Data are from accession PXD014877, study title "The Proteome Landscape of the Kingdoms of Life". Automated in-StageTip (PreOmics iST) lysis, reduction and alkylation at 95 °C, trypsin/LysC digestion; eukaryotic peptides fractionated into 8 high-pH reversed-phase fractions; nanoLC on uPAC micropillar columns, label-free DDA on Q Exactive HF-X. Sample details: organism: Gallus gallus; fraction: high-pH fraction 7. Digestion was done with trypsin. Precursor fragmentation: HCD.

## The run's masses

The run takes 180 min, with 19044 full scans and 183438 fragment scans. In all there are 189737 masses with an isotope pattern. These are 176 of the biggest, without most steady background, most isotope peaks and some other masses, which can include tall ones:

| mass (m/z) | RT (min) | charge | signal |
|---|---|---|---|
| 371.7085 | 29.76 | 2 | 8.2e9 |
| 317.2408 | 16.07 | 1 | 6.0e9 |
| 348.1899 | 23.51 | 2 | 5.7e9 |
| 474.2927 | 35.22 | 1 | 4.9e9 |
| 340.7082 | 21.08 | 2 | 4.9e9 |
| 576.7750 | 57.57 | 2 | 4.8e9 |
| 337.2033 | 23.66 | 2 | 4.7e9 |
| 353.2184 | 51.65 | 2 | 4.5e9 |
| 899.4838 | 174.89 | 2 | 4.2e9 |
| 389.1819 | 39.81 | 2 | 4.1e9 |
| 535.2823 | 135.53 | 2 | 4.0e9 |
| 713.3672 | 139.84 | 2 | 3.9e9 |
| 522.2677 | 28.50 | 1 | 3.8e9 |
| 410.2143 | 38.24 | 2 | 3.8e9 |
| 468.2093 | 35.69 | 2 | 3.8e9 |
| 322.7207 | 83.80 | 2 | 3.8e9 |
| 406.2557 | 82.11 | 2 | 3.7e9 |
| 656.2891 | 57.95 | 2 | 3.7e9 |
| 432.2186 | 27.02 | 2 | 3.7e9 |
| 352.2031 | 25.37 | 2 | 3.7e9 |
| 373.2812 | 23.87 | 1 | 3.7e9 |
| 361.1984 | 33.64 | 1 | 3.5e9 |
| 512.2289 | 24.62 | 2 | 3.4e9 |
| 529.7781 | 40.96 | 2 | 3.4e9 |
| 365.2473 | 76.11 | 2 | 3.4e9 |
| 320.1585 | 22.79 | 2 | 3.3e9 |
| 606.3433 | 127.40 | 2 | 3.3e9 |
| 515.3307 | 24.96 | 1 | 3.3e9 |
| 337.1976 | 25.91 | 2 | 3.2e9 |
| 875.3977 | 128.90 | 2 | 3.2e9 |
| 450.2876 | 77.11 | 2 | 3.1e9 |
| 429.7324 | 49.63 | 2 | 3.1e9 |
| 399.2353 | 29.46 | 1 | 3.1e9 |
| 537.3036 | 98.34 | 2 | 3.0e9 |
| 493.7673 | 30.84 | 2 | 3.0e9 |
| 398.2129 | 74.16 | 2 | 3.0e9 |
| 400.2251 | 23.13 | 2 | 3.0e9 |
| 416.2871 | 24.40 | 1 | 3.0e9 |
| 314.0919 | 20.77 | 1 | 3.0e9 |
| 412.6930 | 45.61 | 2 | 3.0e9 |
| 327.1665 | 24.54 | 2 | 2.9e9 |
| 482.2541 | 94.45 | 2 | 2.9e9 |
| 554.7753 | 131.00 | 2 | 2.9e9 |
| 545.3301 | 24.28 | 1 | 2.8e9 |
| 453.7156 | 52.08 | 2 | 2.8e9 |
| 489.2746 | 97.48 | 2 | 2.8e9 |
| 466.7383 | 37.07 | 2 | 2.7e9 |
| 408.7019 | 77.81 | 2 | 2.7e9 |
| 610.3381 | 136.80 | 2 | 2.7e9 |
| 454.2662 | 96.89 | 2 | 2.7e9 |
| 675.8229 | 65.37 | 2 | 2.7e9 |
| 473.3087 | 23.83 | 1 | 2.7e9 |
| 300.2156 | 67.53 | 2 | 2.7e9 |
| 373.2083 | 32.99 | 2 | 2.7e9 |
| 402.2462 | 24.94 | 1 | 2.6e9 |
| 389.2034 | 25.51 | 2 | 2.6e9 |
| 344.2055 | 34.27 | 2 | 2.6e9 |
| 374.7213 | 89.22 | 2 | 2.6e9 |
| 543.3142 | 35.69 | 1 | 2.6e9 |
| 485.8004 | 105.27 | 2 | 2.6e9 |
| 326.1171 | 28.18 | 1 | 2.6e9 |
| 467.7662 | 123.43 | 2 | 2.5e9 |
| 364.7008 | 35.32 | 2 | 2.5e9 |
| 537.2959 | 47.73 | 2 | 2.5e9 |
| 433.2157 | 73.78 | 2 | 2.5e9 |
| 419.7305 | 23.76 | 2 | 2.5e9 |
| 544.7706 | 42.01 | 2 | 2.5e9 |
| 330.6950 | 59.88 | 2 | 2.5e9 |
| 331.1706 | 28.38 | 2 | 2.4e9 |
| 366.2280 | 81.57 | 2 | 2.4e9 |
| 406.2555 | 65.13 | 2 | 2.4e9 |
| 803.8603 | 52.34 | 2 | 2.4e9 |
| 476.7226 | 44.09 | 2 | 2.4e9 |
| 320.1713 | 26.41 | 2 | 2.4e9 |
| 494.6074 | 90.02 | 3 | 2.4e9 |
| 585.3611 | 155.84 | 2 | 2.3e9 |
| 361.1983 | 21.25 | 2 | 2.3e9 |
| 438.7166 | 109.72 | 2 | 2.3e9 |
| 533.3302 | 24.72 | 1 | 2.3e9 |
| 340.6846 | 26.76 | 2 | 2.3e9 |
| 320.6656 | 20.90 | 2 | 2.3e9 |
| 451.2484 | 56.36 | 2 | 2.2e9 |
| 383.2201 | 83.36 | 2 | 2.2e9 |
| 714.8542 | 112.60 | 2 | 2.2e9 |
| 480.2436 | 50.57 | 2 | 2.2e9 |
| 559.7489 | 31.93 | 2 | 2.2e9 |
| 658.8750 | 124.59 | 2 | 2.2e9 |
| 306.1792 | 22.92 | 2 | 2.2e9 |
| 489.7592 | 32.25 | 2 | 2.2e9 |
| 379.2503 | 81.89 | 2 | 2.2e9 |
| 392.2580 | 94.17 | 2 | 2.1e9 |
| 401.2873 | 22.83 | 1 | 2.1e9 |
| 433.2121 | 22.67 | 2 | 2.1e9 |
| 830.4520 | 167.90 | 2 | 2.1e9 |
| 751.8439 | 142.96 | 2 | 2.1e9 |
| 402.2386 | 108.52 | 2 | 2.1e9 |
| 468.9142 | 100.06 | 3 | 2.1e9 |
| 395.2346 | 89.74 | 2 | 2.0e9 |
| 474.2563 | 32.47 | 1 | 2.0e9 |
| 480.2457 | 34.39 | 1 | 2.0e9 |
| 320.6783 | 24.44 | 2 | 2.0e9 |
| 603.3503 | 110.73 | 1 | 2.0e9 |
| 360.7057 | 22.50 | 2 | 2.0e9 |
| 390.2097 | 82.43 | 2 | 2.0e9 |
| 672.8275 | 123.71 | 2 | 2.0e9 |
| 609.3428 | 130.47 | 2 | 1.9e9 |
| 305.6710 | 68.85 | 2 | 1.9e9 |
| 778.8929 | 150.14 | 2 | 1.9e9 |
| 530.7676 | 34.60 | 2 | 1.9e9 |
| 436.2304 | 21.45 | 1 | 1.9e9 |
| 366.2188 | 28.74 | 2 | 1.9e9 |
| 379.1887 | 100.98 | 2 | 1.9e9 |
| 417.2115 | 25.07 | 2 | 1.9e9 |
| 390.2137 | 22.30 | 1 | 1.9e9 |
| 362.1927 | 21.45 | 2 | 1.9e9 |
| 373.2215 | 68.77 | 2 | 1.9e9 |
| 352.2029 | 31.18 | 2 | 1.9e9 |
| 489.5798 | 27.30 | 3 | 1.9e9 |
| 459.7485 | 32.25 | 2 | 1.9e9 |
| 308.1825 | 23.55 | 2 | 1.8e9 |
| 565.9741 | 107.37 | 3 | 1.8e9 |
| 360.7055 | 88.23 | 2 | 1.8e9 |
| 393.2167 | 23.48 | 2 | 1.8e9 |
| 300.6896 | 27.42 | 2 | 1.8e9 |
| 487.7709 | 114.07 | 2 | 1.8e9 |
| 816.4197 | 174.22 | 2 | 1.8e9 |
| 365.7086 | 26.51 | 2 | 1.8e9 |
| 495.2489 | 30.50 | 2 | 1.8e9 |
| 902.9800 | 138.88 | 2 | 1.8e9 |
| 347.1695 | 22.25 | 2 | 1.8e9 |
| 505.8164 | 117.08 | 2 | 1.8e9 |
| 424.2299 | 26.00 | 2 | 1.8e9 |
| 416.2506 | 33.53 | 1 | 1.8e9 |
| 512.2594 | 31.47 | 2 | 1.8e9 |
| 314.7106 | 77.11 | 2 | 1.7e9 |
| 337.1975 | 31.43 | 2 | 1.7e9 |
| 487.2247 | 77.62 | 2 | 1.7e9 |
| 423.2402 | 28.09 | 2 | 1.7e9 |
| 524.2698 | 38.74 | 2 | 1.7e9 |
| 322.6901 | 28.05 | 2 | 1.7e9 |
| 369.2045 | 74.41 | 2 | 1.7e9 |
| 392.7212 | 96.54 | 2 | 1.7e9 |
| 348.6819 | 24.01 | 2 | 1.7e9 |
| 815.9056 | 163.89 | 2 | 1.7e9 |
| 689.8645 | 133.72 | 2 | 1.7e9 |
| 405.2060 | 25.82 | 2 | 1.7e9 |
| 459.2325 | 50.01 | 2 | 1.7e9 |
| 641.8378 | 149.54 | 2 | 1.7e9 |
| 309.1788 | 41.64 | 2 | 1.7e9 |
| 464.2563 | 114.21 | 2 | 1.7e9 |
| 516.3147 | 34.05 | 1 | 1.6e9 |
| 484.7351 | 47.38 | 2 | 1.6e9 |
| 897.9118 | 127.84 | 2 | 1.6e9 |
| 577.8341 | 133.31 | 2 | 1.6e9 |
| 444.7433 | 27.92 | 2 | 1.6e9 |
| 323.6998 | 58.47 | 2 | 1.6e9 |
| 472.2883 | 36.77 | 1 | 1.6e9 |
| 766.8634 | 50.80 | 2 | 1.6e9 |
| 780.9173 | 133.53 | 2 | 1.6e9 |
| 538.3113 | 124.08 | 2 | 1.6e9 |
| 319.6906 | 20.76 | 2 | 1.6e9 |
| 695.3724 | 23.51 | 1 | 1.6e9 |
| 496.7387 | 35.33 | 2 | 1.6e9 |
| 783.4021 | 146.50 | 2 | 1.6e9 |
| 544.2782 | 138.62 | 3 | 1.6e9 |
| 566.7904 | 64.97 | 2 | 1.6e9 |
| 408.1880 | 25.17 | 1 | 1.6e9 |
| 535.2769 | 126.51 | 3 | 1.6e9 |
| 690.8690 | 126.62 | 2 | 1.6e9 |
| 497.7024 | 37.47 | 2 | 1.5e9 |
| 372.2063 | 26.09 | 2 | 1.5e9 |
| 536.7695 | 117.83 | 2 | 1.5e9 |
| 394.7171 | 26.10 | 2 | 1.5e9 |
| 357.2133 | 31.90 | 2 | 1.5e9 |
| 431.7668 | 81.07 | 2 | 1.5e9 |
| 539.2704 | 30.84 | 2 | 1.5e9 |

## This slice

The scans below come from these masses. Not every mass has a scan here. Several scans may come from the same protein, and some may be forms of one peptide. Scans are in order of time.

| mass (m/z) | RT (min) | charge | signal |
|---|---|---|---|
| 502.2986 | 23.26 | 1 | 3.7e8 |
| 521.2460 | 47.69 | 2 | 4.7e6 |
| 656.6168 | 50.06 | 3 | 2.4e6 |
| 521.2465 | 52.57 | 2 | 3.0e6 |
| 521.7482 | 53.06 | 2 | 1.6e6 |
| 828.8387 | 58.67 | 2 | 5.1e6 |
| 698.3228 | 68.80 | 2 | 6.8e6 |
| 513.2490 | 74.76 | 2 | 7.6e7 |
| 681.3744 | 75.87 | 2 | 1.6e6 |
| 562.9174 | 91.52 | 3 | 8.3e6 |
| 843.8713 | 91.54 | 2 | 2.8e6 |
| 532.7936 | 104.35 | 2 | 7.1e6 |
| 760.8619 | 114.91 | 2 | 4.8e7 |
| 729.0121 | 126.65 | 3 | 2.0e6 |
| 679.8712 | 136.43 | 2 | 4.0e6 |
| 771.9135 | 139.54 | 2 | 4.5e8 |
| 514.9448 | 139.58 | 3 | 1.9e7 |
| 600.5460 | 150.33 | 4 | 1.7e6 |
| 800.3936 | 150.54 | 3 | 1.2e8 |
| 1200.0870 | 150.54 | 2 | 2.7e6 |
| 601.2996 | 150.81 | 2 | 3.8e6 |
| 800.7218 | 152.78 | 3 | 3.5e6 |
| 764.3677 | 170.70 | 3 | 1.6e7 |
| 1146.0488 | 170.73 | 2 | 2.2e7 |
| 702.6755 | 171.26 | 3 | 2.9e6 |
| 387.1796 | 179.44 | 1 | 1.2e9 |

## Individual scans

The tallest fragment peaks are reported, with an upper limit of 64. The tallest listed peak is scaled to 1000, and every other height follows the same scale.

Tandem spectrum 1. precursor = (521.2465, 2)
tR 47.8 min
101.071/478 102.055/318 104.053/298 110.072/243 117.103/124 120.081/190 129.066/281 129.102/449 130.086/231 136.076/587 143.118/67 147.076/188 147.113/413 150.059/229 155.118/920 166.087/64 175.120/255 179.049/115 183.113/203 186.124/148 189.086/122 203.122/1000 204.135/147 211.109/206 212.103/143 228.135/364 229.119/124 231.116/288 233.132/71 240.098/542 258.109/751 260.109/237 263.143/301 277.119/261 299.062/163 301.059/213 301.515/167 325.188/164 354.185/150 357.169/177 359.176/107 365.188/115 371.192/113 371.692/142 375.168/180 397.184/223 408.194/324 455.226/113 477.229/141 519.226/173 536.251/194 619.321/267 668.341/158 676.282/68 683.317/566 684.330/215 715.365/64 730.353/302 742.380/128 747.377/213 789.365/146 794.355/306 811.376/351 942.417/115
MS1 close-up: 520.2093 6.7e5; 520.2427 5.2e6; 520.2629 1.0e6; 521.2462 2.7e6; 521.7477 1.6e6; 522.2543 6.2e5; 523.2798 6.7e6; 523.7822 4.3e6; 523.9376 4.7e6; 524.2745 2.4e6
Proposed sequence: VMQFQGM(+15.99)GK
Est. probability: 99%
Fragment matches:
m/z 101.07: imm. Q
m/z 104.05: imm. M
m/z 120.08: imm. F
m/z 129.10: y1-H2O
m/z 130.09: y1-NH3
m/z 147.11: y1
m/z 186.12: y2-H2O
m/z 203.12: a2
m/z 204.14: y2
m/z 231.12: b2
m/z 359.18: b3
m/z 408.19: y4
m/z 519.23: y5-NH3
m/z 536.25: y5
m/z 619.32: y6-CH4SO
m/z 683.32: y6
m/z 747.38: y7-CH4SO
m/z 794.36: y7-NH3
m/z 811.38: y7
m/z 942.42: y8

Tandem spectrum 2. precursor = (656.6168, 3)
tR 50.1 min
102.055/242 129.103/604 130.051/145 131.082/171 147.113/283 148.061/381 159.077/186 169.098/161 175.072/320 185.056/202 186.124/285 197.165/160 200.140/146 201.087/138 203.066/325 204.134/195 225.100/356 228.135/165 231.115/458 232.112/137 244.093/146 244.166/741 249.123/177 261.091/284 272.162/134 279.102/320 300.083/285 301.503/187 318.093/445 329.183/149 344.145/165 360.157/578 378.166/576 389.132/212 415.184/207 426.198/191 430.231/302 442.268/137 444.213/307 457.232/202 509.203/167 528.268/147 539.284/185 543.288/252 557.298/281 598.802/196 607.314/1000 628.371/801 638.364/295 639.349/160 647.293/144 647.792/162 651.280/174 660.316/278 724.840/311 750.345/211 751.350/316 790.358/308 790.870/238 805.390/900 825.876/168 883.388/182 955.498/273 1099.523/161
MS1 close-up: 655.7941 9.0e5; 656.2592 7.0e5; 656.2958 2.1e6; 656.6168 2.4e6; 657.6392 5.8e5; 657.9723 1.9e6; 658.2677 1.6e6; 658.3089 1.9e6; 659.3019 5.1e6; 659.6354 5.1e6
Proposed sequence: DSDAMEAEEK(+57.02)PGSTC(+57.02)VGK
Est. probability: 30%
Fragment matches:
m/z 102.06: imm. E
m/z 129.10: y1-H2O
m/z 147.11: y1
m/z 175.07: a2
m/z 185.06: b2-H2O
m/z 186.12: y2-H2O
m/z 203.07: b2
m/z 204.13: y2
m/z 300.08: b3-H2O
m/z 318.09: b3
m/z 389.13: b4
m/z 660.32: y12++
m/z 724.84: y13++
m/z 790.36: y14++
m/z 805.39: y8
m/z 825.88: y15++
m/z 883.39: y16++

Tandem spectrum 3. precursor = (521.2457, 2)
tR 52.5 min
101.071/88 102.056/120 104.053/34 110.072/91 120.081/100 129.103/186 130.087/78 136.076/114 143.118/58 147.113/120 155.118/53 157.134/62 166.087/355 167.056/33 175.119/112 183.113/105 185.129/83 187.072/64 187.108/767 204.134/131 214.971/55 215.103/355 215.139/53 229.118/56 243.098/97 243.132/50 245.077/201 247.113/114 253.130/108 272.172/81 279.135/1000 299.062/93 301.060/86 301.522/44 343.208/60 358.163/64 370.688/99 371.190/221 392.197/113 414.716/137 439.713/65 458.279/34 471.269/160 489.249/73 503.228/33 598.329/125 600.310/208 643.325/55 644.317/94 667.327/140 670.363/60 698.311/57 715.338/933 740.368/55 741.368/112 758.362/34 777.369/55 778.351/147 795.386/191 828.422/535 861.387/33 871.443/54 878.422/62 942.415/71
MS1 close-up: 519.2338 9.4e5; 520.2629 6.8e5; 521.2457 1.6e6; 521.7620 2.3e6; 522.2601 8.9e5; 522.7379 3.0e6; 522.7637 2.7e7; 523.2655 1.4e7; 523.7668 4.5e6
The same precursor as scan 1, but 5 min later. A modification may sit on another residue here, which would move the fragments between the two sites. Shared peaks include scan 1's y1, y2 and y8.
Proposed sequence: VM(+15.99)QFQGMGK
Est. probability: 99%
Fragment matches:
m/z 101.07: imm. Q
m/z 104.05: imm. M
m/z 120.08: imm. F
m/z 129.10: y1-H2O
m/z 130.09: y1-NH3
m/z 147.11: y1
m/z 183.11: b2-CH4SO
m/z 187.11: y2-NH3
m/z 204.13: y2
m/z 247.11: b2
m/z 392.20: y4
m/z 489.25: parent-CH4SO++
m/z 503.23: y5-NH3
m/z 643.33: b6-CH4SO
m/z 667.33: y6
m/z 778.35: y7-NH3
m/z 795.39: y7
m/z 878.42: y8-CH4SO
m/z 942.42: y8

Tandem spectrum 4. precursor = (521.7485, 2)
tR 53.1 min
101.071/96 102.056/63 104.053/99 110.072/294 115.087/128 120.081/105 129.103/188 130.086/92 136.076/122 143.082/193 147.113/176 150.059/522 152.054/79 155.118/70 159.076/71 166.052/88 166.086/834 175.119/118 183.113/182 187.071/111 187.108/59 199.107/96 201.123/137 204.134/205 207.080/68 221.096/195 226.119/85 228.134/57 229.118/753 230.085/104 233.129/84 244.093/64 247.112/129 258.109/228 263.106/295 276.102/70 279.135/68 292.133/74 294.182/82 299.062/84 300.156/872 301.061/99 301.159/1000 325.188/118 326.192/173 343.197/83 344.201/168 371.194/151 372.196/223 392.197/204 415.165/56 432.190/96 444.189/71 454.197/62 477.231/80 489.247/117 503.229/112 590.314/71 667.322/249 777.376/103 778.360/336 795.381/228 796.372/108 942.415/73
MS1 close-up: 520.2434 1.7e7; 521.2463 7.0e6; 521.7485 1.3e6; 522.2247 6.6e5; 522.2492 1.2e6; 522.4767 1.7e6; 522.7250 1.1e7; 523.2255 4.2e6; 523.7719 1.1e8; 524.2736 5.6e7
Proposed sequence: VM(+15.99)QFQGMGK picked at isotope +1
Est. probability: 99%
Fragment matches:
m/z 101.07: imm. Q
m/z 104.05: imm. M
m/z 120.08: imm. F
m/z 129.10: y1-H2O
m/z 130.09: y1-NH3
m/z 147.11: y1
m/z 183.11: b2-CH4SO
m/z 187.11: y2-NH3
m/z 204.13: y2
m/z 247.11: b2
m/z 392.20: y4
m/z 489.25: parent-CH4SO++
m/z 503.23: y5-NH3
m/z 667.32: y6
m/z 778.36: y7-NH3
m/z 795.38: y7
m/z 942.42: y8

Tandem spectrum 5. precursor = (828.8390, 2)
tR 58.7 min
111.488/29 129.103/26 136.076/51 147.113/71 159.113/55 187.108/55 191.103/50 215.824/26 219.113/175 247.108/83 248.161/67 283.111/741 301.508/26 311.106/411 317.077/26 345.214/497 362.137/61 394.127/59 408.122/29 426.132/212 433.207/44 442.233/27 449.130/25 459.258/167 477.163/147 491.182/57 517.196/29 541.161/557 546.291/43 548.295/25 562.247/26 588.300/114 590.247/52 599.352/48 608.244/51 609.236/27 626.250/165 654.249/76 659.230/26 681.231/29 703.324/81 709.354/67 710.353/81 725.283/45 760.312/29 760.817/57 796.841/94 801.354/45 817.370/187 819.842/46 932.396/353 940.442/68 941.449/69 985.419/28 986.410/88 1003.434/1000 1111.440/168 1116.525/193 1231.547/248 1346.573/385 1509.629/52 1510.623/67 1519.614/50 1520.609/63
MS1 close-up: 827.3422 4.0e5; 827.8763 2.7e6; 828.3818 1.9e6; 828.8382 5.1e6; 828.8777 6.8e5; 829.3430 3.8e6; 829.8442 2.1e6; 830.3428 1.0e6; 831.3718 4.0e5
Proposed sequence: M(+15.99)YDDIADNDENPTK
Est. probability: 99%
Fragment matches:
m/z 129.10: y1-H2O
m/z 136.08: imm. Y
m/z 147.11: y1
m/z 247.11: b2-CH4SO
m/z 248.16: y2
m/z 283.11: a2
m/z 311.11: b2
m/z 345.21: y3
m/z 362.14: b3-CH4SO
m/z 394.13: internal-YDD
m/z 408.12: b3-H2O
m/z 426.13: b3
m/z 442.23: y4-NH3
m/z 459.26: y4
m/z 477.16: b4-CH4SO
m/z 541.16: b4
m/z 588.30: y5
m/z 590.25: b5-CH4SO
m/z 626.25: a5
m/z 654.25: b5
m/z 703.32: y6
m/z 725.28: b6
m/z 796.84: parent-CH4SO++
m/z 817.37: y7
m/z 819.84: parent-H2O++
m/z 932.40: y8
m/z 985.42: y9-H2O
m/z 986.41: y9-NH3
m/z 1003.43: y9
m/z 1116.53: y10
m/z 1231.55: y11
m/z 1346.57: y12
m/z 1509.63: y13
m/z 1510.62: y13 M+1

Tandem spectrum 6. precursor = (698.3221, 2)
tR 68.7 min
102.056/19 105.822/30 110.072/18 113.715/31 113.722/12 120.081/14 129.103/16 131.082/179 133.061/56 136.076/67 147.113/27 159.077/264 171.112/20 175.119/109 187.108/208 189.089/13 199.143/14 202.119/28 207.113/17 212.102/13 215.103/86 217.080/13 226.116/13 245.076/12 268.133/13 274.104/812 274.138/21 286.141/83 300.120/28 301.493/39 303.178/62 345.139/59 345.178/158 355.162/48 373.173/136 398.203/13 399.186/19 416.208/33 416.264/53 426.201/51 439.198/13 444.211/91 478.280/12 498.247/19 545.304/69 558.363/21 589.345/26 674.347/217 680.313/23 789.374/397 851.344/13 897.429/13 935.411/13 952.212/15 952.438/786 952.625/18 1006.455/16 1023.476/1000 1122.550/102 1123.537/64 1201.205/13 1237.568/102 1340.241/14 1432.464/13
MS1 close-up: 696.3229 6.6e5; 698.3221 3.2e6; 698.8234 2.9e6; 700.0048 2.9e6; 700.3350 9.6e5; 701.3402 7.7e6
Proposed sequence: SADVAYDEELQR
Est. probability: 99%
Fragment matches:
m/z 102.06: imm. E
m/z 131.08: a2
m/z 136.08: imm. Y
m/z 159.08: b2
m/z 171.11: internal-VA
m/z 175.12: y1
m/z 187.11: internal-DV-CO
m/z 215.10: internal-DV
m/z 217.08: internal-DE-CO
m/z 245.08: internal-DE
m/z 274.10: b3
m/z 286.14: internal-ADV
m/z 303.18: y2
m/z 345.18: a4
m/z 355.16: b4-H2O
m/z 373.17: b4
m/z 416.26: y3
m/z 426.20: b5-H2O
m/z 444.21: b5
m/z 545.30: y4
m/z 674.35: y5
m/z 789.37: y6
m/z 851.34: b8
m/z 935.41: y7-NH3
m/z 952.44: y7
m/z 1006.46: y8-NH3
m/z 1023.48: y8
m/z 1122.55: y9
m/z 1237.57: y10

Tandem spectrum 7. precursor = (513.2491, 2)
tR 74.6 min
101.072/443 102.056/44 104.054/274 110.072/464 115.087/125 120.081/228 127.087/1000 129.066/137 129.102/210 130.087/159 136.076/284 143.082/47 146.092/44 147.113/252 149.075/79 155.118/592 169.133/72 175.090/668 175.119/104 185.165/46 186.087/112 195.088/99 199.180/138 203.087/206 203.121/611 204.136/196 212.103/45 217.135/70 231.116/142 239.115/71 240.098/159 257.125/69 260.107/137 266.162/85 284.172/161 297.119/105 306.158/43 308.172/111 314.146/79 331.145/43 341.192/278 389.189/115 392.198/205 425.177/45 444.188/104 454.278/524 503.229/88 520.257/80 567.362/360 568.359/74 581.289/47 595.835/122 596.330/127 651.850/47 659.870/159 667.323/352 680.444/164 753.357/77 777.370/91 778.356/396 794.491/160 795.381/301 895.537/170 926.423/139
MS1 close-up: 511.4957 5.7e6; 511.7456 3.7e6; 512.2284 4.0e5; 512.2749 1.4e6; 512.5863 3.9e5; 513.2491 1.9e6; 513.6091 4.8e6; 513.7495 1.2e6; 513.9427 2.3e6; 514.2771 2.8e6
Against scan 3, this peptide measures about 15.99 Da lighter. The peaks in common include that scan's y1, y2, y4, y6 and y7. Moved by the same mass: that scan's b2 to 231.12, y8 to 926.42.
Proposed sequence: VMQFQGMGK
Est. probability: 99%
Fragment matches:
m/z 101.07: imm. Q
m/z 104.05: imm. M
m/z 120.08: imm. F
m/z 129.10: y1-H2O
m/z 130.09: y1-NH3
m/z 147.11: y1
m/z 203.12: a2
m/z 204.14: y2
m/z 231.12: b2
m/z 392.20: y4
m/z 503.23: y5-NH3
m/z 520.26: y5
m/z 667.32: y6
m/z 778.36: y7-NH3
m/z 795.38: y7
m/z 926.42: y8

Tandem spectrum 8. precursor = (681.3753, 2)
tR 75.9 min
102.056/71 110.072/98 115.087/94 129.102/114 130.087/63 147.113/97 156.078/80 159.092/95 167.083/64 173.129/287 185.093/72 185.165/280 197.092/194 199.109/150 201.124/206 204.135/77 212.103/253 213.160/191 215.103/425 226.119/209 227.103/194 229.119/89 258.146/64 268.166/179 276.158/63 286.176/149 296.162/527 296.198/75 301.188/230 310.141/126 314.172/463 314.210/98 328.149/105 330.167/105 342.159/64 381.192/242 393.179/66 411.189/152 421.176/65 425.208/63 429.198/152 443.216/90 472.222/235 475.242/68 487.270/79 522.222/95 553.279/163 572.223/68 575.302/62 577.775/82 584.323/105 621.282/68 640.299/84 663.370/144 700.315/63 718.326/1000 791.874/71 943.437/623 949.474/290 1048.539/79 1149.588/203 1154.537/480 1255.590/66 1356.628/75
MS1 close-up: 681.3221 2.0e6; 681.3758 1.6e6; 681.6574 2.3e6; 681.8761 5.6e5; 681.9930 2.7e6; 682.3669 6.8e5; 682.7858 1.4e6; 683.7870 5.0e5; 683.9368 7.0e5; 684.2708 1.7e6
Proposed sequence: IVTVSSATHYVGK
Est. probability: 75%
Fragment matches:
m/z 110.07: imm. H
m/z 129.10: y1-H2O
m/z 130.09: y1-NH3
m/z 147.11: y1
m/z 185.17: a2
m/z 204.14: y2
m/z 213.16: b2
m/z 286.18: y3-NH3
m/z 296.20: b3-H2O
m/z 314.21: b3
m/z 475.24: y9++
m/z 575.30: y11++
m/z 949.47: y9
m/z 1048.54: y10
m/z 1149.59: y11

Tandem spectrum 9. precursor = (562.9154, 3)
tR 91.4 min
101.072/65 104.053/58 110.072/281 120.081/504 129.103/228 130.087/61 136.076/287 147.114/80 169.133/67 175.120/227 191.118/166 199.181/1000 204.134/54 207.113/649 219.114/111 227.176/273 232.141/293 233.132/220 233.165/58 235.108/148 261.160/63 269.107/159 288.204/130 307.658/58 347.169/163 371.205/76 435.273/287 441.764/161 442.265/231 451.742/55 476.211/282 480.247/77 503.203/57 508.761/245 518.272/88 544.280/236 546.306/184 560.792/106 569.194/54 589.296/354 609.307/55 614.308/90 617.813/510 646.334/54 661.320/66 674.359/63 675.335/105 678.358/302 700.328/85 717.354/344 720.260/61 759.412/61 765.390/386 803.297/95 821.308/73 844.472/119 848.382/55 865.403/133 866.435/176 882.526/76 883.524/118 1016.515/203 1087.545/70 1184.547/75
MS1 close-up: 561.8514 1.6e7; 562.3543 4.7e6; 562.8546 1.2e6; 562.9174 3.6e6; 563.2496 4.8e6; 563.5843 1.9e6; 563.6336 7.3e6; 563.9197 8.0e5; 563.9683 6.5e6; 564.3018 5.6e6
Proposed sequence: SFMHC(+57.02)GTTSDQFLR
Est. probability: 99%
Fragment matches:
m/z 101.07: imm. Q
m/z 104.05: imm. M
m/z 110.07: imm. H
m/z 120.08: imm. F
m/z 175.12: y1
m/z 207.11: a2
m/z 235.11: b2
m/z 288.20: y2
m/z 435.27: y3
m/z 503.20: b4
m/z 546.31: y4-NH3
m/z 678.36: y5
m/z 720.26: b6
m/z 765.39: y6
m/z 803.30: b7-H2O
m/z 821.31: b7
m/z 866.44: y7
m/z 1184.55: y10

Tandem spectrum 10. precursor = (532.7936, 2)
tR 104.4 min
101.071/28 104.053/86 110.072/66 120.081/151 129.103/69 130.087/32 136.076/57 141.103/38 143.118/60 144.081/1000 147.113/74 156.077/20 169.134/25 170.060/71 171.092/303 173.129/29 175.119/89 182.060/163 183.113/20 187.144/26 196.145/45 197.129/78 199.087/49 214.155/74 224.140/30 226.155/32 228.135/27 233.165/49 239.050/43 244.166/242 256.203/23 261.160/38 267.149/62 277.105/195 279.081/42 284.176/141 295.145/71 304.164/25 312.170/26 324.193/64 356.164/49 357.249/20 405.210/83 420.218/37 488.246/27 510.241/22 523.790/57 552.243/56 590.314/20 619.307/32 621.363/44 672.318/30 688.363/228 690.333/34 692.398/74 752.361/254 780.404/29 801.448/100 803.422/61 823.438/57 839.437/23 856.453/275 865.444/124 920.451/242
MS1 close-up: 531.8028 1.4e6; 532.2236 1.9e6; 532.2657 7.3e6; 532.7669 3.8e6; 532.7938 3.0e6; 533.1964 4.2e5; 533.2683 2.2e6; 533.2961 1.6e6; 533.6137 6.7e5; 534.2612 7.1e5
Proposed sequence: QLMATYLPK
Est. probability: 95%
Fragment matches:
m/z 101.07: a1
m/z 104.05: imm. M
m/z 129.10: y1-H2O
m/z 130.09: y1-NH3
m/z 136.08: imm. Y
m/z 147.11: y1
m/z 214.16: a2
m/z 224.14: b2-H2O
m/z 226.16: y2-H2O
m/z 244.17: y2
m/z 356.16: b3-NH3
m/z 357.25: y3
m/z 523.79: parent-H2O++
m/z 621.36: y5
m/z 690.33: b6-H2O
m/z 692.40: y6
m/z 823.44: y7

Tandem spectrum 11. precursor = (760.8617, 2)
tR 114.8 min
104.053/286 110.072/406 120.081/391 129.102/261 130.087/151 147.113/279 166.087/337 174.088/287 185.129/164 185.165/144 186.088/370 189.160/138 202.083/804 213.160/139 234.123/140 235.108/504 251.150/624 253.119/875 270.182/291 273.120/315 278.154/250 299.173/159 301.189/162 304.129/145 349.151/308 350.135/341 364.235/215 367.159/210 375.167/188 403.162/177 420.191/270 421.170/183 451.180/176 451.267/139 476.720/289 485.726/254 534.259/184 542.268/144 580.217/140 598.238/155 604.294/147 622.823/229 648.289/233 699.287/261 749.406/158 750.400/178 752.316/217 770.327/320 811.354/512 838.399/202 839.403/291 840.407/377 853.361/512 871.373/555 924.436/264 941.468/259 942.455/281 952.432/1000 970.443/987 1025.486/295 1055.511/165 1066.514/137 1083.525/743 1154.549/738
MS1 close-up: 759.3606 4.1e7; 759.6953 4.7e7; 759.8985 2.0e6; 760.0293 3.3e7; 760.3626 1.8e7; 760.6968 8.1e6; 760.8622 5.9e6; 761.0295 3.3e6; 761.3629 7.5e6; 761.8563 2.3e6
Proposed sequence: NSVC(+57.02)HTATVIANSF
Est. probability: 99%
Fragment matches:
m/z 110.07: imm. H
m/z 120.08: imm. F
m/z 166.09: y1
m/z 174.09: a2
m/z 185.13: internal-IA
m/z 185.17: internal-VI-CO
m/z 186.09: internal-AN
m/z 202.08: b2
m/z 213.16: internal-VI
m/z 235.11: y2-H2O
m/z 253.12: y2
m/z 273.12: internal-ANS
m/z 299.17: internal-IAN
m/z 349.15: y3-H2O
m/z 350.14: y3-NH3
m/z 367.16: y3
m/z 420.19: y4-H2O
m/z 421.17: y4-NH3
m/z 476.72: b9-H2O++
m/z 485.73: b9++
m/z 534.26: y5-NH3
m/z 542.27: b10++
m/z 598.24: b5
m/z 699.29: b6
m/z 752.32: b7-H2O
m/z 770.33: b7
m/z 853.36: b8-H2O
m/z 871.37: b8
m/z 952.43: b9-H2O
m/z 970.44: b9
m/z 1083.53: b10

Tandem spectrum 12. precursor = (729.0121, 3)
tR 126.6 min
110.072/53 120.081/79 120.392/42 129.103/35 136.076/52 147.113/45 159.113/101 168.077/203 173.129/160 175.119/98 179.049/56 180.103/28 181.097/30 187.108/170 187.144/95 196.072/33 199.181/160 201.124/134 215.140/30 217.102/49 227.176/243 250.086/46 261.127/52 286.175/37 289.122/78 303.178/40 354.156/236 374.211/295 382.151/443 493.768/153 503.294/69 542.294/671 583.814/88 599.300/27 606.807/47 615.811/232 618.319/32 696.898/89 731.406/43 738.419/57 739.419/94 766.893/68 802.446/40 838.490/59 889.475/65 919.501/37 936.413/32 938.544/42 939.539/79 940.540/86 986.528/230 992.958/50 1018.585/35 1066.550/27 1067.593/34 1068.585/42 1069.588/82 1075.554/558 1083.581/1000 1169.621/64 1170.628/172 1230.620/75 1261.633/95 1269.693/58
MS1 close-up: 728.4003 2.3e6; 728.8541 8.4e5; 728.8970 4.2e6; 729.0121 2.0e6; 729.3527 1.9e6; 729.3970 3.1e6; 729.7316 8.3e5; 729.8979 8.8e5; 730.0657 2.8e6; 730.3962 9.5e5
Proposed sequence: TVIANSFMHC(+57.02)GTTSDQFLR
Est. probability: 30%
Fragment matches:
m/z 110.07: imm. H
m/z 120.08: imm. F
m/z 173.13: a2
m/z 175.12: y1
m/z 201.12: b2
m/z 936.41: y16++
m/z 992.96: y17++

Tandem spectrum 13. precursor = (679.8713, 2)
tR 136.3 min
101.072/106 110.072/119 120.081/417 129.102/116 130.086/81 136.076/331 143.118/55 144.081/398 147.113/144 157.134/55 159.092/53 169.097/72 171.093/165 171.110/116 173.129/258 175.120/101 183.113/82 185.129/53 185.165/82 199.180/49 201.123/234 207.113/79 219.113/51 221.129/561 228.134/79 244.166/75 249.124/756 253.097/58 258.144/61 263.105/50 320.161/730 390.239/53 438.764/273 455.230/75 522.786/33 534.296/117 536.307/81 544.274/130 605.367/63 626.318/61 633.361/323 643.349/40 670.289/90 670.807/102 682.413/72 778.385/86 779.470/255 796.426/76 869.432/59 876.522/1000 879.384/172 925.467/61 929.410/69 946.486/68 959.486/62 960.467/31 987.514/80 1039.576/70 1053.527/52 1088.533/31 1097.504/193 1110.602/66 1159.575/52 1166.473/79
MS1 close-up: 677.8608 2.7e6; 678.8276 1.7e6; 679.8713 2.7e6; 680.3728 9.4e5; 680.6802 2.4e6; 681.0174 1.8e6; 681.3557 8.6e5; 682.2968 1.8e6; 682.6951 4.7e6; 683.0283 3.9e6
Proposed sequence: TFAYPPPLEVPK
Est. probability: 99%
Fragment matches:
m/z 120.08: imm. F
m/z 129.10: y1-H2O
m/z 130.09: y1-NH3
m/z 136.08: imm. Y
m/z 147.11: y1
m/z 219.11: internal-FA
m/z 221.13: a2
m/z 244.17: y2
m/z 249.12: b2
m/z 320.16: b3
m/z 390.24: y7++
m/z 438.76: y8++
m/z 455.23: internal-YPPP
m/z 534.30: internal-PPPLE
m/z 536.31: internal-PPLEV
m/z 633.36: internal-PPPLEV
m/z 682.41: y6
m/z 779.47: y7
m/z 876.52: y8
m/z 1039.58: y9

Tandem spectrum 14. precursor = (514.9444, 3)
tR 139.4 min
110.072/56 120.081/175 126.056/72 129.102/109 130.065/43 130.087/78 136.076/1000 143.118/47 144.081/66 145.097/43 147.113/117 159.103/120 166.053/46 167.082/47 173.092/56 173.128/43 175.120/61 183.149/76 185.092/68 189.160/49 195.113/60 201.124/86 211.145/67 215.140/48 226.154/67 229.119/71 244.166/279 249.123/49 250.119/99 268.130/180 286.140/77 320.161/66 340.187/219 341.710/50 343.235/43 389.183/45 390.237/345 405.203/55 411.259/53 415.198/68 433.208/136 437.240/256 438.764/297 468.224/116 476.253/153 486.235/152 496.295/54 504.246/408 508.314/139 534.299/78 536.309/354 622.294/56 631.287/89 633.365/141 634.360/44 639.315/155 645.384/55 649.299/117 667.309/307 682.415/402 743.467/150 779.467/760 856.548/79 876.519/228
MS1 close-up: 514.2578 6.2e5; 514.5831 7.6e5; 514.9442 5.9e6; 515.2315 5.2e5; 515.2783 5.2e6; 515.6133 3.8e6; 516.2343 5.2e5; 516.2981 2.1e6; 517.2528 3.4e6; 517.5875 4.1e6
Against scan 13, the neutral mass is about 184.08 Da heavier. Shared peaks include that scan's y1, y2, y6, y7, y7++, y8 and y8++. Moved by the same mass: that scan's b2 to 433.21 (b4 here), b3 to 504.25 (b5 here).
Proposed sequence: PSTFAYPPPLEVPK
Est. probability: 99%
Fragment matches:
m/z 120.08: imm. F
m/z 129.10: y1-H2O
m/z 130.09: y1-NH3
m/z 136.08: imm. Y
m/z 147.11: y1
m/z 167.08: b2-H2O
m/z 183.15: internal-PL-CO
m/z 185.09: b2
m/z 195.11: internal-PP
m/z 201.12: internal-EV-CO
m/z 211.15: internal-PL
m/z 226.15: y2-H2O
m/z 229.12: internal-EV
m/z 244.17: y2
m/z 249.12: internal-TF
m/z 268.13: b3-H2O
m/z 286.14: b3
m/z 320.16: internal-TFA
m/z 340.19: internal-PLE
m/z 341.71: y6++
m/z 343.24: y3
m/z 390.24: y7++
m/z 415.20: b4-H2O
m/z 433.21: b4
m/z 437.24: internal-PPLE
m/z 438.76: y8++
m/z 476.25: a5
m/z 486.24: b5-H2O
m/z 504.25: b5
m/z 536.31: internal-PPLEV
m/z 633.37: internal-PPPLEV
m/z 639.32: a6
m/z 649.30: b6-H2O
m/z 667.31: b6
m/z 682.42: y6
m/z 779.47: y7
m/z 876.52: y8

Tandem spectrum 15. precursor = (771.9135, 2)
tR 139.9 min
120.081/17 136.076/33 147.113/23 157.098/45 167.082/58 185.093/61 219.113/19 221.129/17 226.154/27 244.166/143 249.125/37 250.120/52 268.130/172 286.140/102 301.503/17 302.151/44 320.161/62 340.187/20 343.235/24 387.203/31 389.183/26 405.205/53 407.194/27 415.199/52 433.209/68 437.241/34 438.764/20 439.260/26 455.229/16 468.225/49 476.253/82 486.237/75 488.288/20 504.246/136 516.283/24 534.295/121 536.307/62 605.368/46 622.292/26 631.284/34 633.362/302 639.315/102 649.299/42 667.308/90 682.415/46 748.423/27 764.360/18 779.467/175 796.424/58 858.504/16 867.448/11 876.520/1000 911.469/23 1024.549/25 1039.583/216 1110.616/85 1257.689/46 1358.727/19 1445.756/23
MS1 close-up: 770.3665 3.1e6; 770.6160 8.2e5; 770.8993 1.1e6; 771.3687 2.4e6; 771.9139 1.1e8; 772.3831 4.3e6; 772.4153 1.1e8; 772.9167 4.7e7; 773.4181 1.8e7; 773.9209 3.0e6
The same neutral mass as scan 14, in a different charge state and at about the same time. Recurring here: scan 14's b6, y1, y2, y3, y6, y7, y8 and y8++.
Proposed sequence: PSTFAYPPPLEVPK
Est. probability: 99%
Fragment matches:
m/z 120.08: imm. F
m/z 136.08: imm. Y
m/z 147.11: y1
m/z 157.10: a2
m/z 167.08: b2-H2O
m/z 185.09: b2
m/z 219.11: internal-FA
m/z 221.13: internal-TF-CO
m/z 226.15: y2-H2O
m/z 244.17: y2
m/z 249.13: internal-TF
m/z 268.13: b3-H2O
m/z 286.14: b3
m/z 302.15: internal-TFA-H2O
m/z 320.16: internal-TFA
m/z 340.19: internal-PLE
m/z 343.24: y3
m/z 407.19: internal-STFA
m/z 415.20: b4-H2O
m/z 433.21: b4
m/z 437.24: internal-PPLE
m/z 438.76: y8++
m/z 455.23: internal-YPPP
m/z 476.25: a5
m/z 486.24: b5-H2O
m/z 504.25: b5
m/z 534.30: internal-PPPLE
m/z 536.31: internal-PPLEV
m/z 633.36: internal-PPPLEV
m/z 639.32: a6
m/z 649.30: b6-H2O
m/z 667.31: b6
m/z 682.42: y6
m/z 764.36: b7
m/z 779.47: y7
m/z 858.50: y8-H2O
m/z 876.52: y8
m/z 1039.58: y9
m/z 1110.62: y10
m/z 1257.69: y11
m/z 1358.73: y12
m/z 1445.76: y13

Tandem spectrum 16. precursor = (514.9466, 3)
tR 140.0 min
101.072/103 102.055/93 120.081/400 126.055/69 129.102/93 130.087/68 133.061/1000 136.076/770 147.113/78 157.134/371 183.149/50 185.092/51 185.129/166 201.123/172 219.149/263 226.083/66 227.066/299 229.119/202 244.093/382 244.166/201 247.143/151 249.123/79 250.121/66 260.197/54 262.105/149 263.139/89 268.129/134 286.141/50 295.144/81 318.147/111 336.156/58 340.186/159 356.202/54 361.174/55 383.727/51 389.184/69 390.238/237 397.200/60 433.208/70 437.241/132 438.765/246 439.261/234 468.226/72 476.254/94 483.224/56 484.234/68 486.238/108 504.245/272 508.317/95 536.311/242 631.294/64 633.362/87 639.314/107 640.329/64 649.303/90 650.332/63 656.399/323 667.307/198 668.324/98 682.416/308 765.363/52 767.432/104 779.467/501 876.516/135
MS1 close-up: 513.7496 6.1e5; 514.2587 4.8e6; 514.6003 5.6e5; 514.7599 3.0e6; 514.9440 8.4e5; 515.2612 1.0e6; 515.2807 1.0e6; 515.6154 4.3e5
The same neutral mass as scan 15, in a different charge state and at about the same time. Recurring here: scan 15's b5, b6, y1, y2, y6, y7, y8 and y8++.
Proposed sequence: PSTFAYPPPLEVPK
Est. probability: 99%
Fragment matches:
m/z 102.06: imm. E
m/z 120.08: imm. F
m/z 129.10: y1-H2O
m/z 130.09: y1-NH3
m/z 136.08: imm. Y
m/z 147.11: y1
m/z 185.09: b2
m/z 244.17: y2
m/z 268.13: b3-H2O
m/z 286.14: b3
m/z 318.15: internal-STF-H2O
m/z 336.16: internal-STF
m/z 340.19: internal-PLE
m/z 390.24: y7++
m/z 433.21: b4
m/z 437.24: internal-PPLE
m/z 438.77: y8++
m/z 476.25: a5
m/z 483.22: internal-TFAY
m/z 486.24: b5-H2O
m/z 504.25: b5
m/z 536.31: internal-PPLEV
m/z 633.36: internal-PPPLEV
m/z 639.31: a6
m/z 649.30: b6-H2O
m/z 667.31: b6
m/z 682.42: y6
m/z 779.47: y7
m/z 876.52: y8

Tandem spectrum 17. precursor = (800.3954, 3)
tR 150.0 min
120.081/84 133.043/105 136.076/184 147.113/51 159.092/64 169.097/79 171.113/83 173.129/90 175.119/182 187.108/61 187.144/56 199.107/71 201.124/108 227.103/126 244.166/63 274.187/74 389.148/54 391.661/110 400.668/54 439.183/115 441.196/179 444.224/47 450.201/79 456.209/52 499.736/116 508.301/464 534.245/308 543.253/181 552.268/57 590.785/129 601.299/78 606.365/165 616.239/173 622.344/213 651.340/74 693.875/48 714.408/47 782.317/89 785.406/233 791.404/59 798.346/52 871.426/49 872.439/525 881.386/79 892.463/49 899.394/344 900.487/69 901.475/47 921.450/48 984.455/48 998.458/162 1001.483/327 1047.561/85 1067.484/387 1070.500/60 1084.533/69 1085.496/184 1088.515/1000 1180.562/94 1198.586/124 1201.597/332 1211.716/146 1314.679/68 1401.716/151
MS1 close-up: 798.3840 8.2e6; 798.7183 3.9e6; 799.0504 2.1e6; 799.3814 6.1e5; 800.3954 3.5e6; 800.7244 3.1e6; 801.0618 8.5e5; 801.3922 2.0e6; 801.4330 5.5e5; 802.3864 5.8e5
Proposed sequence: TPEQC(+57.02)PSVVSLLSESYNPHVR
Est. probability: 85%
Alternative assignments: PTEQC(+57.02)PSVVSLLSESYNPHVR - 15%
Fragment matches (first sequence):
m/z 133.04: imm. C(cam)
m/z 136.08: imm. Y
m/z 169.10: internal-SV-H2O
m/z 171.11: a2
m/z 173.13: internal-SL-CO
m/z 175.12: y1
m/z 187.11: internal-SV
m/z 199.11: b2
m/z 201.12: internal-SL
m/z 227.10: internal-PE
m/z 274.19: y2
m/z 439.18: b4-NH3
m/z 456.21: b4
m/z 508.30: y4
m/z 601.30: y10++
m/z 616.24: b5
m/z 622.34: y5
m/z 782.32: b7-H2O
m/z 785.41: y6
m/z 872.44: y7
m/z 881.39: b8-H2O
m/z 892.46: y16++
m/z 899.39: b8
m/z 984.46: y8-NH3
m/z 998.46: b9
m/z 1001.48: y8
m/z 1067.48: b10-H2O
m/z 1070.50: y9-H2O
m/z 1085.50: b10
m/z 1088.52: y9
m/z 1180.56: b11-H2O
m/z 1198.59: b11
m/z 1201.60: y10
m/z 1314.68: y11
m/z 1401.72: y12

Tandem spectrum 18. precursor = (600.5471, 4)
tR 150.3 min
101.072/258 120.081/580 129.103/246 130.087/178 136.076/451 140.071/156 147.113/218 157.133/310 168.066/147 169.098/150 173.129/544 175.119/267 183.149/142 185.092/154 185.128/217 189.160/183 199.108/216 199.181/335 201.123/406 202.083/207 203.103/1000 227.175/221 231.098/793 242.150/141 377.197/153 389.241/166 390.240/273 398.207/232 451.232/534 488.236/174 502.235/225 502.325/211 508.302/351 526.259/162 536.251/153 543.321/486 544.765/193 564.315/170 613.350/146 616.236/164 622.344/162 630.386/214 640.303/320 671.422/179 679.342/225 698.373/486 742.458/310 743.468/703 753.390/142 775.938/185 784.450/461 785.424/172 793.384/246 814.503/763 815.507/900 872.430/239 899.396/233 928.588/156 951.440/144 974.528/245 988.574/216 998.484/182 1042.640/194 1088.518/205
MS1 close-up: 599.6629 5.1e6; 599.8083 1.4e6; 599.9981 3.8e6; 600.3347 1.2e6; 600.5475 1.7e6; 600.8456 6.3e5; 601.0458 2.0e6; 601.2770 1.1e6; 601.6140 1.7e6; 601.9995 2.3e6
The same neutral mass as scan 17, in a different charge state and at about the same time. The peaks in common include scan 17's b2, b5, b8, y1, y4, y5, y7 and y9.
Proposed sequence: TPEQC(+57.02)PSVVSLLSESYNPHVR
Est. probability: 90%
Fragment matches:
m/z 101.07: imm. Q
m/z 136.08: imm. Y
m/z 175.12: y1
m/z 199.11: b2
m/z 508.30: y4
m/z 536.25: y9-NH3++
m/z 544.77: y9++
m/z 616.24: b5
m/z 622.34: y5
m/z 872.43: y7
m/z 899.40: b8
m/z 1088.52: y9

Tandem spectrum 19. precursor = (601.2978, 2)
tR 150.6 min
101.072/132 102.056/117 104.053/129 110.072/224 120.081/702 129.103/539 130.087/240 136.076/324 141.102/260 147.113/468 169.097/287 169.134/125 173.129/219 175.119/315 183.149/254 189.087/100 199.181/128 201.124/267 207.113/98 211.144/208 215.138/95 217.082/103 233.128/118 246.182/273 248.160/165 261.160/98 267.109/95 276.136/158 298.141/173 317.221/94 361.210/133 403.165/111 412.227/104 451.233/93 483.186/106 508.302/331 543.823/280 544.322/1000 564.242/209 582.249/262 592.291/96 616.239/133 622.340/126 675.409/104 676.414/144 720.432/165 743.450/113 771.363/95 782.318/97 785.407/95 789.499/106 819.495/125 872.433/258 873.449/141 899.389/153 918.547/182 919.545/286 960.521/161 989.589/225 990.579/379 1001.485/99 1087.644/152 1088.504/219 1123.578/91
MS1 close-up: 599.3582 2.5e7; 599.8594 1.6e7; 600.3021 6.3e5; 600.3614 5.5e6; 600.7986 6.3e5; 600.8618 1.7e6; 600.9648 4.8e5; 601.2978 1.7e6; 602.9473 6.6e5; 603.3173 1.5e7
Relative to scan 18, this peptide measures about 1197.58 Da lighter. Shared peaks include that scan's y1, y4, y5, y7 and y9.
Proposed sequence: LSESYNPHVR
Est. probability: 90%
Fragment matches:
m/z 102.06: imm. E
m/z 110.07: imm. H
m/z 136.08: imm. Y
m/z 173.13: a2
m/z 175.12: y1
m/z 201.12: b2
m/z 508.30: y4
m/z 592.29: parent-H2O++
m/z 622.34: y5
m/z 785.41: y6
m/z 872.43: y7
m/z 1001.49: y8
m/z 1088.50: y9

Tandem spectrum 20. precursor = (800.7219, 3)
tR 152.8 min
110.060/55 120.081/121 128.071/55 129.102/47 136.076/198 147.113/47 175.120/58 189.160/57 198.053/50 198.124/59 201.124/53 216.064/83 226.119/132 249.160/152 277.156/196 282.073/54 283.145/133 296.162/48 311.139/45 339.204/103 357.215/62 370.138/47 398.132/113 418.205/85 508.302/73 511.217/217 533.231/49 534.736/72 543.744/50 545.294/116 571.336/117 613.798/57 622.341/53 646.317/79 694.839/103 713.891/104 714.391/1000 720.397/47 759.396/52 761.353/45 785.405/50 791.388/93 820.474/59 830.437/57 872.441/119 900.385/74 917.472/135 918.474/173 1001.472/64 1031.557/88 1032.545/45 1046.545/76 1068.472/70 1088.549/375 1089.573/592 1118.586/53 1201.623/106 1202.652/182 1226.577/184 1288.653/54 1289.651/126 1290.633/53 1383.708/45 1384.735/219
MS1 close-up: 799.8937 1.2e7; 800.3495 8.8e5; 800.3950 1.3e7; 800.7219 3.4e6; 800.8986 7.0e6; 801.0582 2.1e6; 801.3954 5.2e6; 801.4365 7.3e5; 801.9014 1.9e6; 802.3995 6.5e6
Relative to scan 17, the neutral mass is about 0.98 Da heavier. The peaks in common include scan 17's y1, y4, y5, y6, y7 and y8. Moved by the same mass: scan 17's b8 to 900.39.
Proposed sequence: TPEQ(+0.98)C(+57.02)PSVVSLLSESYNPHVR
Est. probability: 80%
Fragment matches:
m/z 136.08: imm. Y
m/z 175.12: y1
m/z 508.30: y4
m/z 622.34: y5
m/z 785.41: y6
m/z 872.44: y7
m/z 900.39: b8
m/z 1001.47: y8
m/z 1068.47: b10-H2O
m/z 1383.71: y12-H2O

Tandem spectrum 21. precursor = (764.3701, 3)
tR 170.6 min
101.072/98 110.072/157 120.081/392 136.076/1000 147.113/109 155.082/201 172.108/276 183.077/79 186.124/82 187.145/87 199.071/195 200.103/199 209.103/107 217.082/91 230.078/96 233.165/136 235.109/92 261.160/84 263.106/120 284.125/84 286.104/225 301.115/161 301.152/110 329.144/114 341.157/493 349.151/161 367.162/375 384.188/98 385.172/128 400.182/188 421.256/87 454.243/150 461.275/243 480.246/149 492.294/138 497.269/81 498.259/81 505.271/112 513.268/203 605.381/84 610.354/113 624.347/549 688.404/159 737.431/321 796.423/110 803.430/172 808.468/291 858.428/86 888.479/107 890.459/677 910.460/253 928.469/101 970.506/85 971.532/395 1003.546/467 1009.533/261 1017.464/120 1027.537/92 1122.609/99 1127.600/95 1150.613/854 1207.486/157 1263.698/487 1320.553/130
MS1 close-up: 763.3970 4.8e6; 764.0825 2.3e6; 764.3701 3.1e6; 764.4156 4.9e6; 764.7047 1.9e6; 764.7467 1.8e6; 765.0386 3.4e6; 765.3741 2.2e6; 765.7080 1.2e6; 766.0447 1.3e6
Proposed sequence: DTSPGSAYQEGGGLYALGLIHAN
Est. probability: 90%
Fragment matches:
m/z 101.07: imm. Q
m/z 110.07: imm. H
m/z 136.08: imm. Y
m/z 199.07: b2-H2O
m/z 217.08: b2
m/z 286.10: b3-H2O
m/z 301.12: internal-EGGG
m/z 329.14: internal-SPGS
m/z 341.16: y3
m/z 421.26: internal-GLIH
m/z 454.24: y4
m/z 461.28: internal-LYAL
m/z 624.35: y6
m/z 737.43: y7
m/z 808.47: y8
m/z 971.53: y9
m/z 1207.49: b13

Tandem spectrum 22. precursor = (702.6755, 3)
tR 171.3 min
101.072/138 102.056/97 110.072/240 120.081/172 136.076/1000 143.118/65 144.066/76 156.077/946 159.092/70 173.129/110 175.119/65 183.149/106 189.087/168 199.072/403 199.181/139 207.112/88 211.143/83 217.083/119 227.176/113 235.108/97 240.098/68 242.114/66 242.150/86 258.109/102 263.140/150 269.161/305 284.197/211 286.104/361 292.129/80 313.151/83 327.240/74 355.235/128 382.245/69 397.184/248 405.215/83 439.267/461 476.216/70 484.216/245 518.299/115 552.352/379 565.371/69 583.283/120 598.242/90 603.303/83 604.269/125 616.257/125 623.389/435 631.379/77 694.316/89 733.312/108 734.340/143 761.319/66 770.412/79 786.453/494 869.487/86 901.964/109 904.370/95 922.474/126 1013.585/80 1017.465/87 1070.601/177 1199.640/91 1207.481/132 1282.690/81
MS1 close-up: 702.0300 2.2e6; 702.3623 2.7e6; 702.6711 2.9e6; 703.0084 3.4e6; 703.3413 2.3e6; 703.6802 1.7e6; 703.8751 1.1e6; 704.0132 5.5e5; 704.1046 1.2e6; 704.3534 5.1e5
Relative to scan 21, the neutral mass is about 185.08 Da lighter. The peaks in common include that scan's b2 and b13. Moved by the same mass: that scan's y3 to 156.08 (y1 here), y4 to 269.16 (y2 here), y6 to 439.27 (y4 here), y7 to 552.35 (y5 here), y8 to 623.39 (y6 here).
Proposed sequence: DTSPGSAYQEGGGLYALGLIH
Est. probability: 99%
Fragment matches:
m/z 101.07: imm. Q
m/z 102.06: imm. E
m/z 110.07: imm. H
m/z 136.08: imm. Y
m/z 156.08: y1
m/z 189.09: a2
m/z 199.07: b2-H2O
m/z 199.18: internal-LI-CO
m/z 207.11: internal-AY-CO
m/z 217.08: b2
m/z 227.18: internal-LI
m/z 235.11: internal-AY
m/z 240.10: internal-QE-H2O
m/z 242.11: internal-SPG
m/z 242.15: internal-ALG
m/z 258.11: internal-QE
m/z 269.16: y2
m/z 284.20: internal-LGL
m/z 286.10: b3-H2O
m/z 292.13: internal-YQ
m/z 313.15: internal-PGSA
m/z 355.24: internal-ALGL
m/z 382.25: y3
m/z 405.22: internal-GLYA
m/z 439.27: y4
m/z 476.22: internal-PGSAY
m/z 552.35: y5
m/z 598.24: b7-H2O
m/z 604.27: internal-PGSAYQ
m/z 616.26: b7
m/z 623.39: y6
m/z 786.45: y7
m/z 901.96: y18++
m/z 1013.59: y10
m/z 1070.60: y11
m/z 1199.64: y12
m/z 1207.48: b13

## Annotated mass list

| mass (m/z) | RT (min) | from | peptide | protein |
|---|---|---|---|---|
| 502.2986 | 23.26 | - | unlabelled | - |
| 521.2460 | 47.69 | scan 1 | VMQFQGM(+15.99)GK | LGMN |
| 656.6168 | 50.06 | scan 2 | DSDAMEAEEK(+57.02)PGSTC(+57.02)VGK (only a guess) | PSMD1, if the peptide is right |
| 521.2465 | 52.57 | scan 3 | VM(+15.99)QFQGMGK | LGMN |
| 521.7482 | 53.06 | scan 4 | VM(+15.99)QFQGMGK picked at isotope +1 | LGMN |
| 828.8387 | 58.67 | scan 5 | M(+15.99)YDDIADNDENPTK | LGMN |
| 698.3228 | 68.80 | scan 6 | SADVAYDEELQR | DHRSX |
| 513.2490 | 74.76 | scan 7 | VMQFQGMGK | LGMN |
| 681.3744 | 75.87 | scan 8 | IVTVSSATHYVGK (uncertain) | DHRSX, if the peptide is right |
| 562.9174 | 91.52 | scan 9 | SFMHC(+57.02)GTTSDQFLR | PSMD1 |
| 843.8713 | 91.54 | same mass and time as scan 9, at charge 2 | SFMHC(+57.02)GTTSDQFLR | PSMD1 |
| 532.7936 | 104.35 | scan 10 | QLMATYLPK | PSMD1 |
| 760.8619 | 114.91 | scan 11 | NSVC(+57.02)HTATVIANSF | PSMD1 |
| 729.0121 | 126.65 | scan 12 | TVIANSFMHC(+57.02)GTTSDQFLR (only a guess) | PSMD1, if the peptide is right |
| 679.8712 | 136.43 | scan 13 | TFAYPPPLEVPK | PSMD1 |
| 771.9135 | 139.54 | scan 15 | PSTFAYPPPLEVPK | PSMD1 |
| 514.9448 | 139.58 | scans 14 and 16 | PSTFAYPPPLEVPK | PSMD1 |
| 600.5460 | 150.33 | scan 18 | TPEQC(+57.02)PSVVSLLSESYNPHVR | PSMD1 |
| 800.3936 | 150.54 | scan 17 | TPEQC(+57.02)PSVVSLLSESYNPHVR | PSMD1 |
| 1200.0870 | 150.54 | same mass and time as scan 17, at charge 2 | TPEQC(+57.02)PSVVSLLSESYNPHVR | PSMD1 |
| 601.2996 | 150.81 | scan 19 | LSESYNPHVR | PSMD1 (or a close relative) |
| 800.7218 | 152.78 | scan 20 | TPEQ(+0.98)C(+57.02)PSVVSLLSESYNPHVR (uncertain) | PSMD1, if the peptide is right |
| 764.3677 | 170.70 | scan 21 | DTSPGSAYQEGGGLYALGLIHAN | PSMD1 |
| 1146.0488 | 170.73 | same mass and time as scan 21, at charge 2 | DTSPGSAYQEGGGLYALGLIHAN | PSMD1 |
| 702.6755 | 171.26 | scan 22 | DTSPGSAYQEGGGLYALGLIH | PSMD1 |
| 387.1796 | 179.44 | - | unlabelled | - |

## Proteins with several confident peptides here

- Scans 1, 3, 4, 5 and 7: 2 peptides of Legumain (LGMN, A0A8V0YSF6). These scans cover residues 70-83 and 280-288 of its 431 residues.
- Scans 9, 10, 11, 13, 14, 15, 16, 17, 18, 19, 21 and 22: 9 peptides of 26S proteasome non-ATPase regulatory subunit 1 (PSMD1, Q5F418). These scans cover residues 362-387, 421-452, 629-649 and 808-821 of its 955 residues. 1 of the peptides could also come from a close relative. Scans 2, 12 and 20 may belong here too.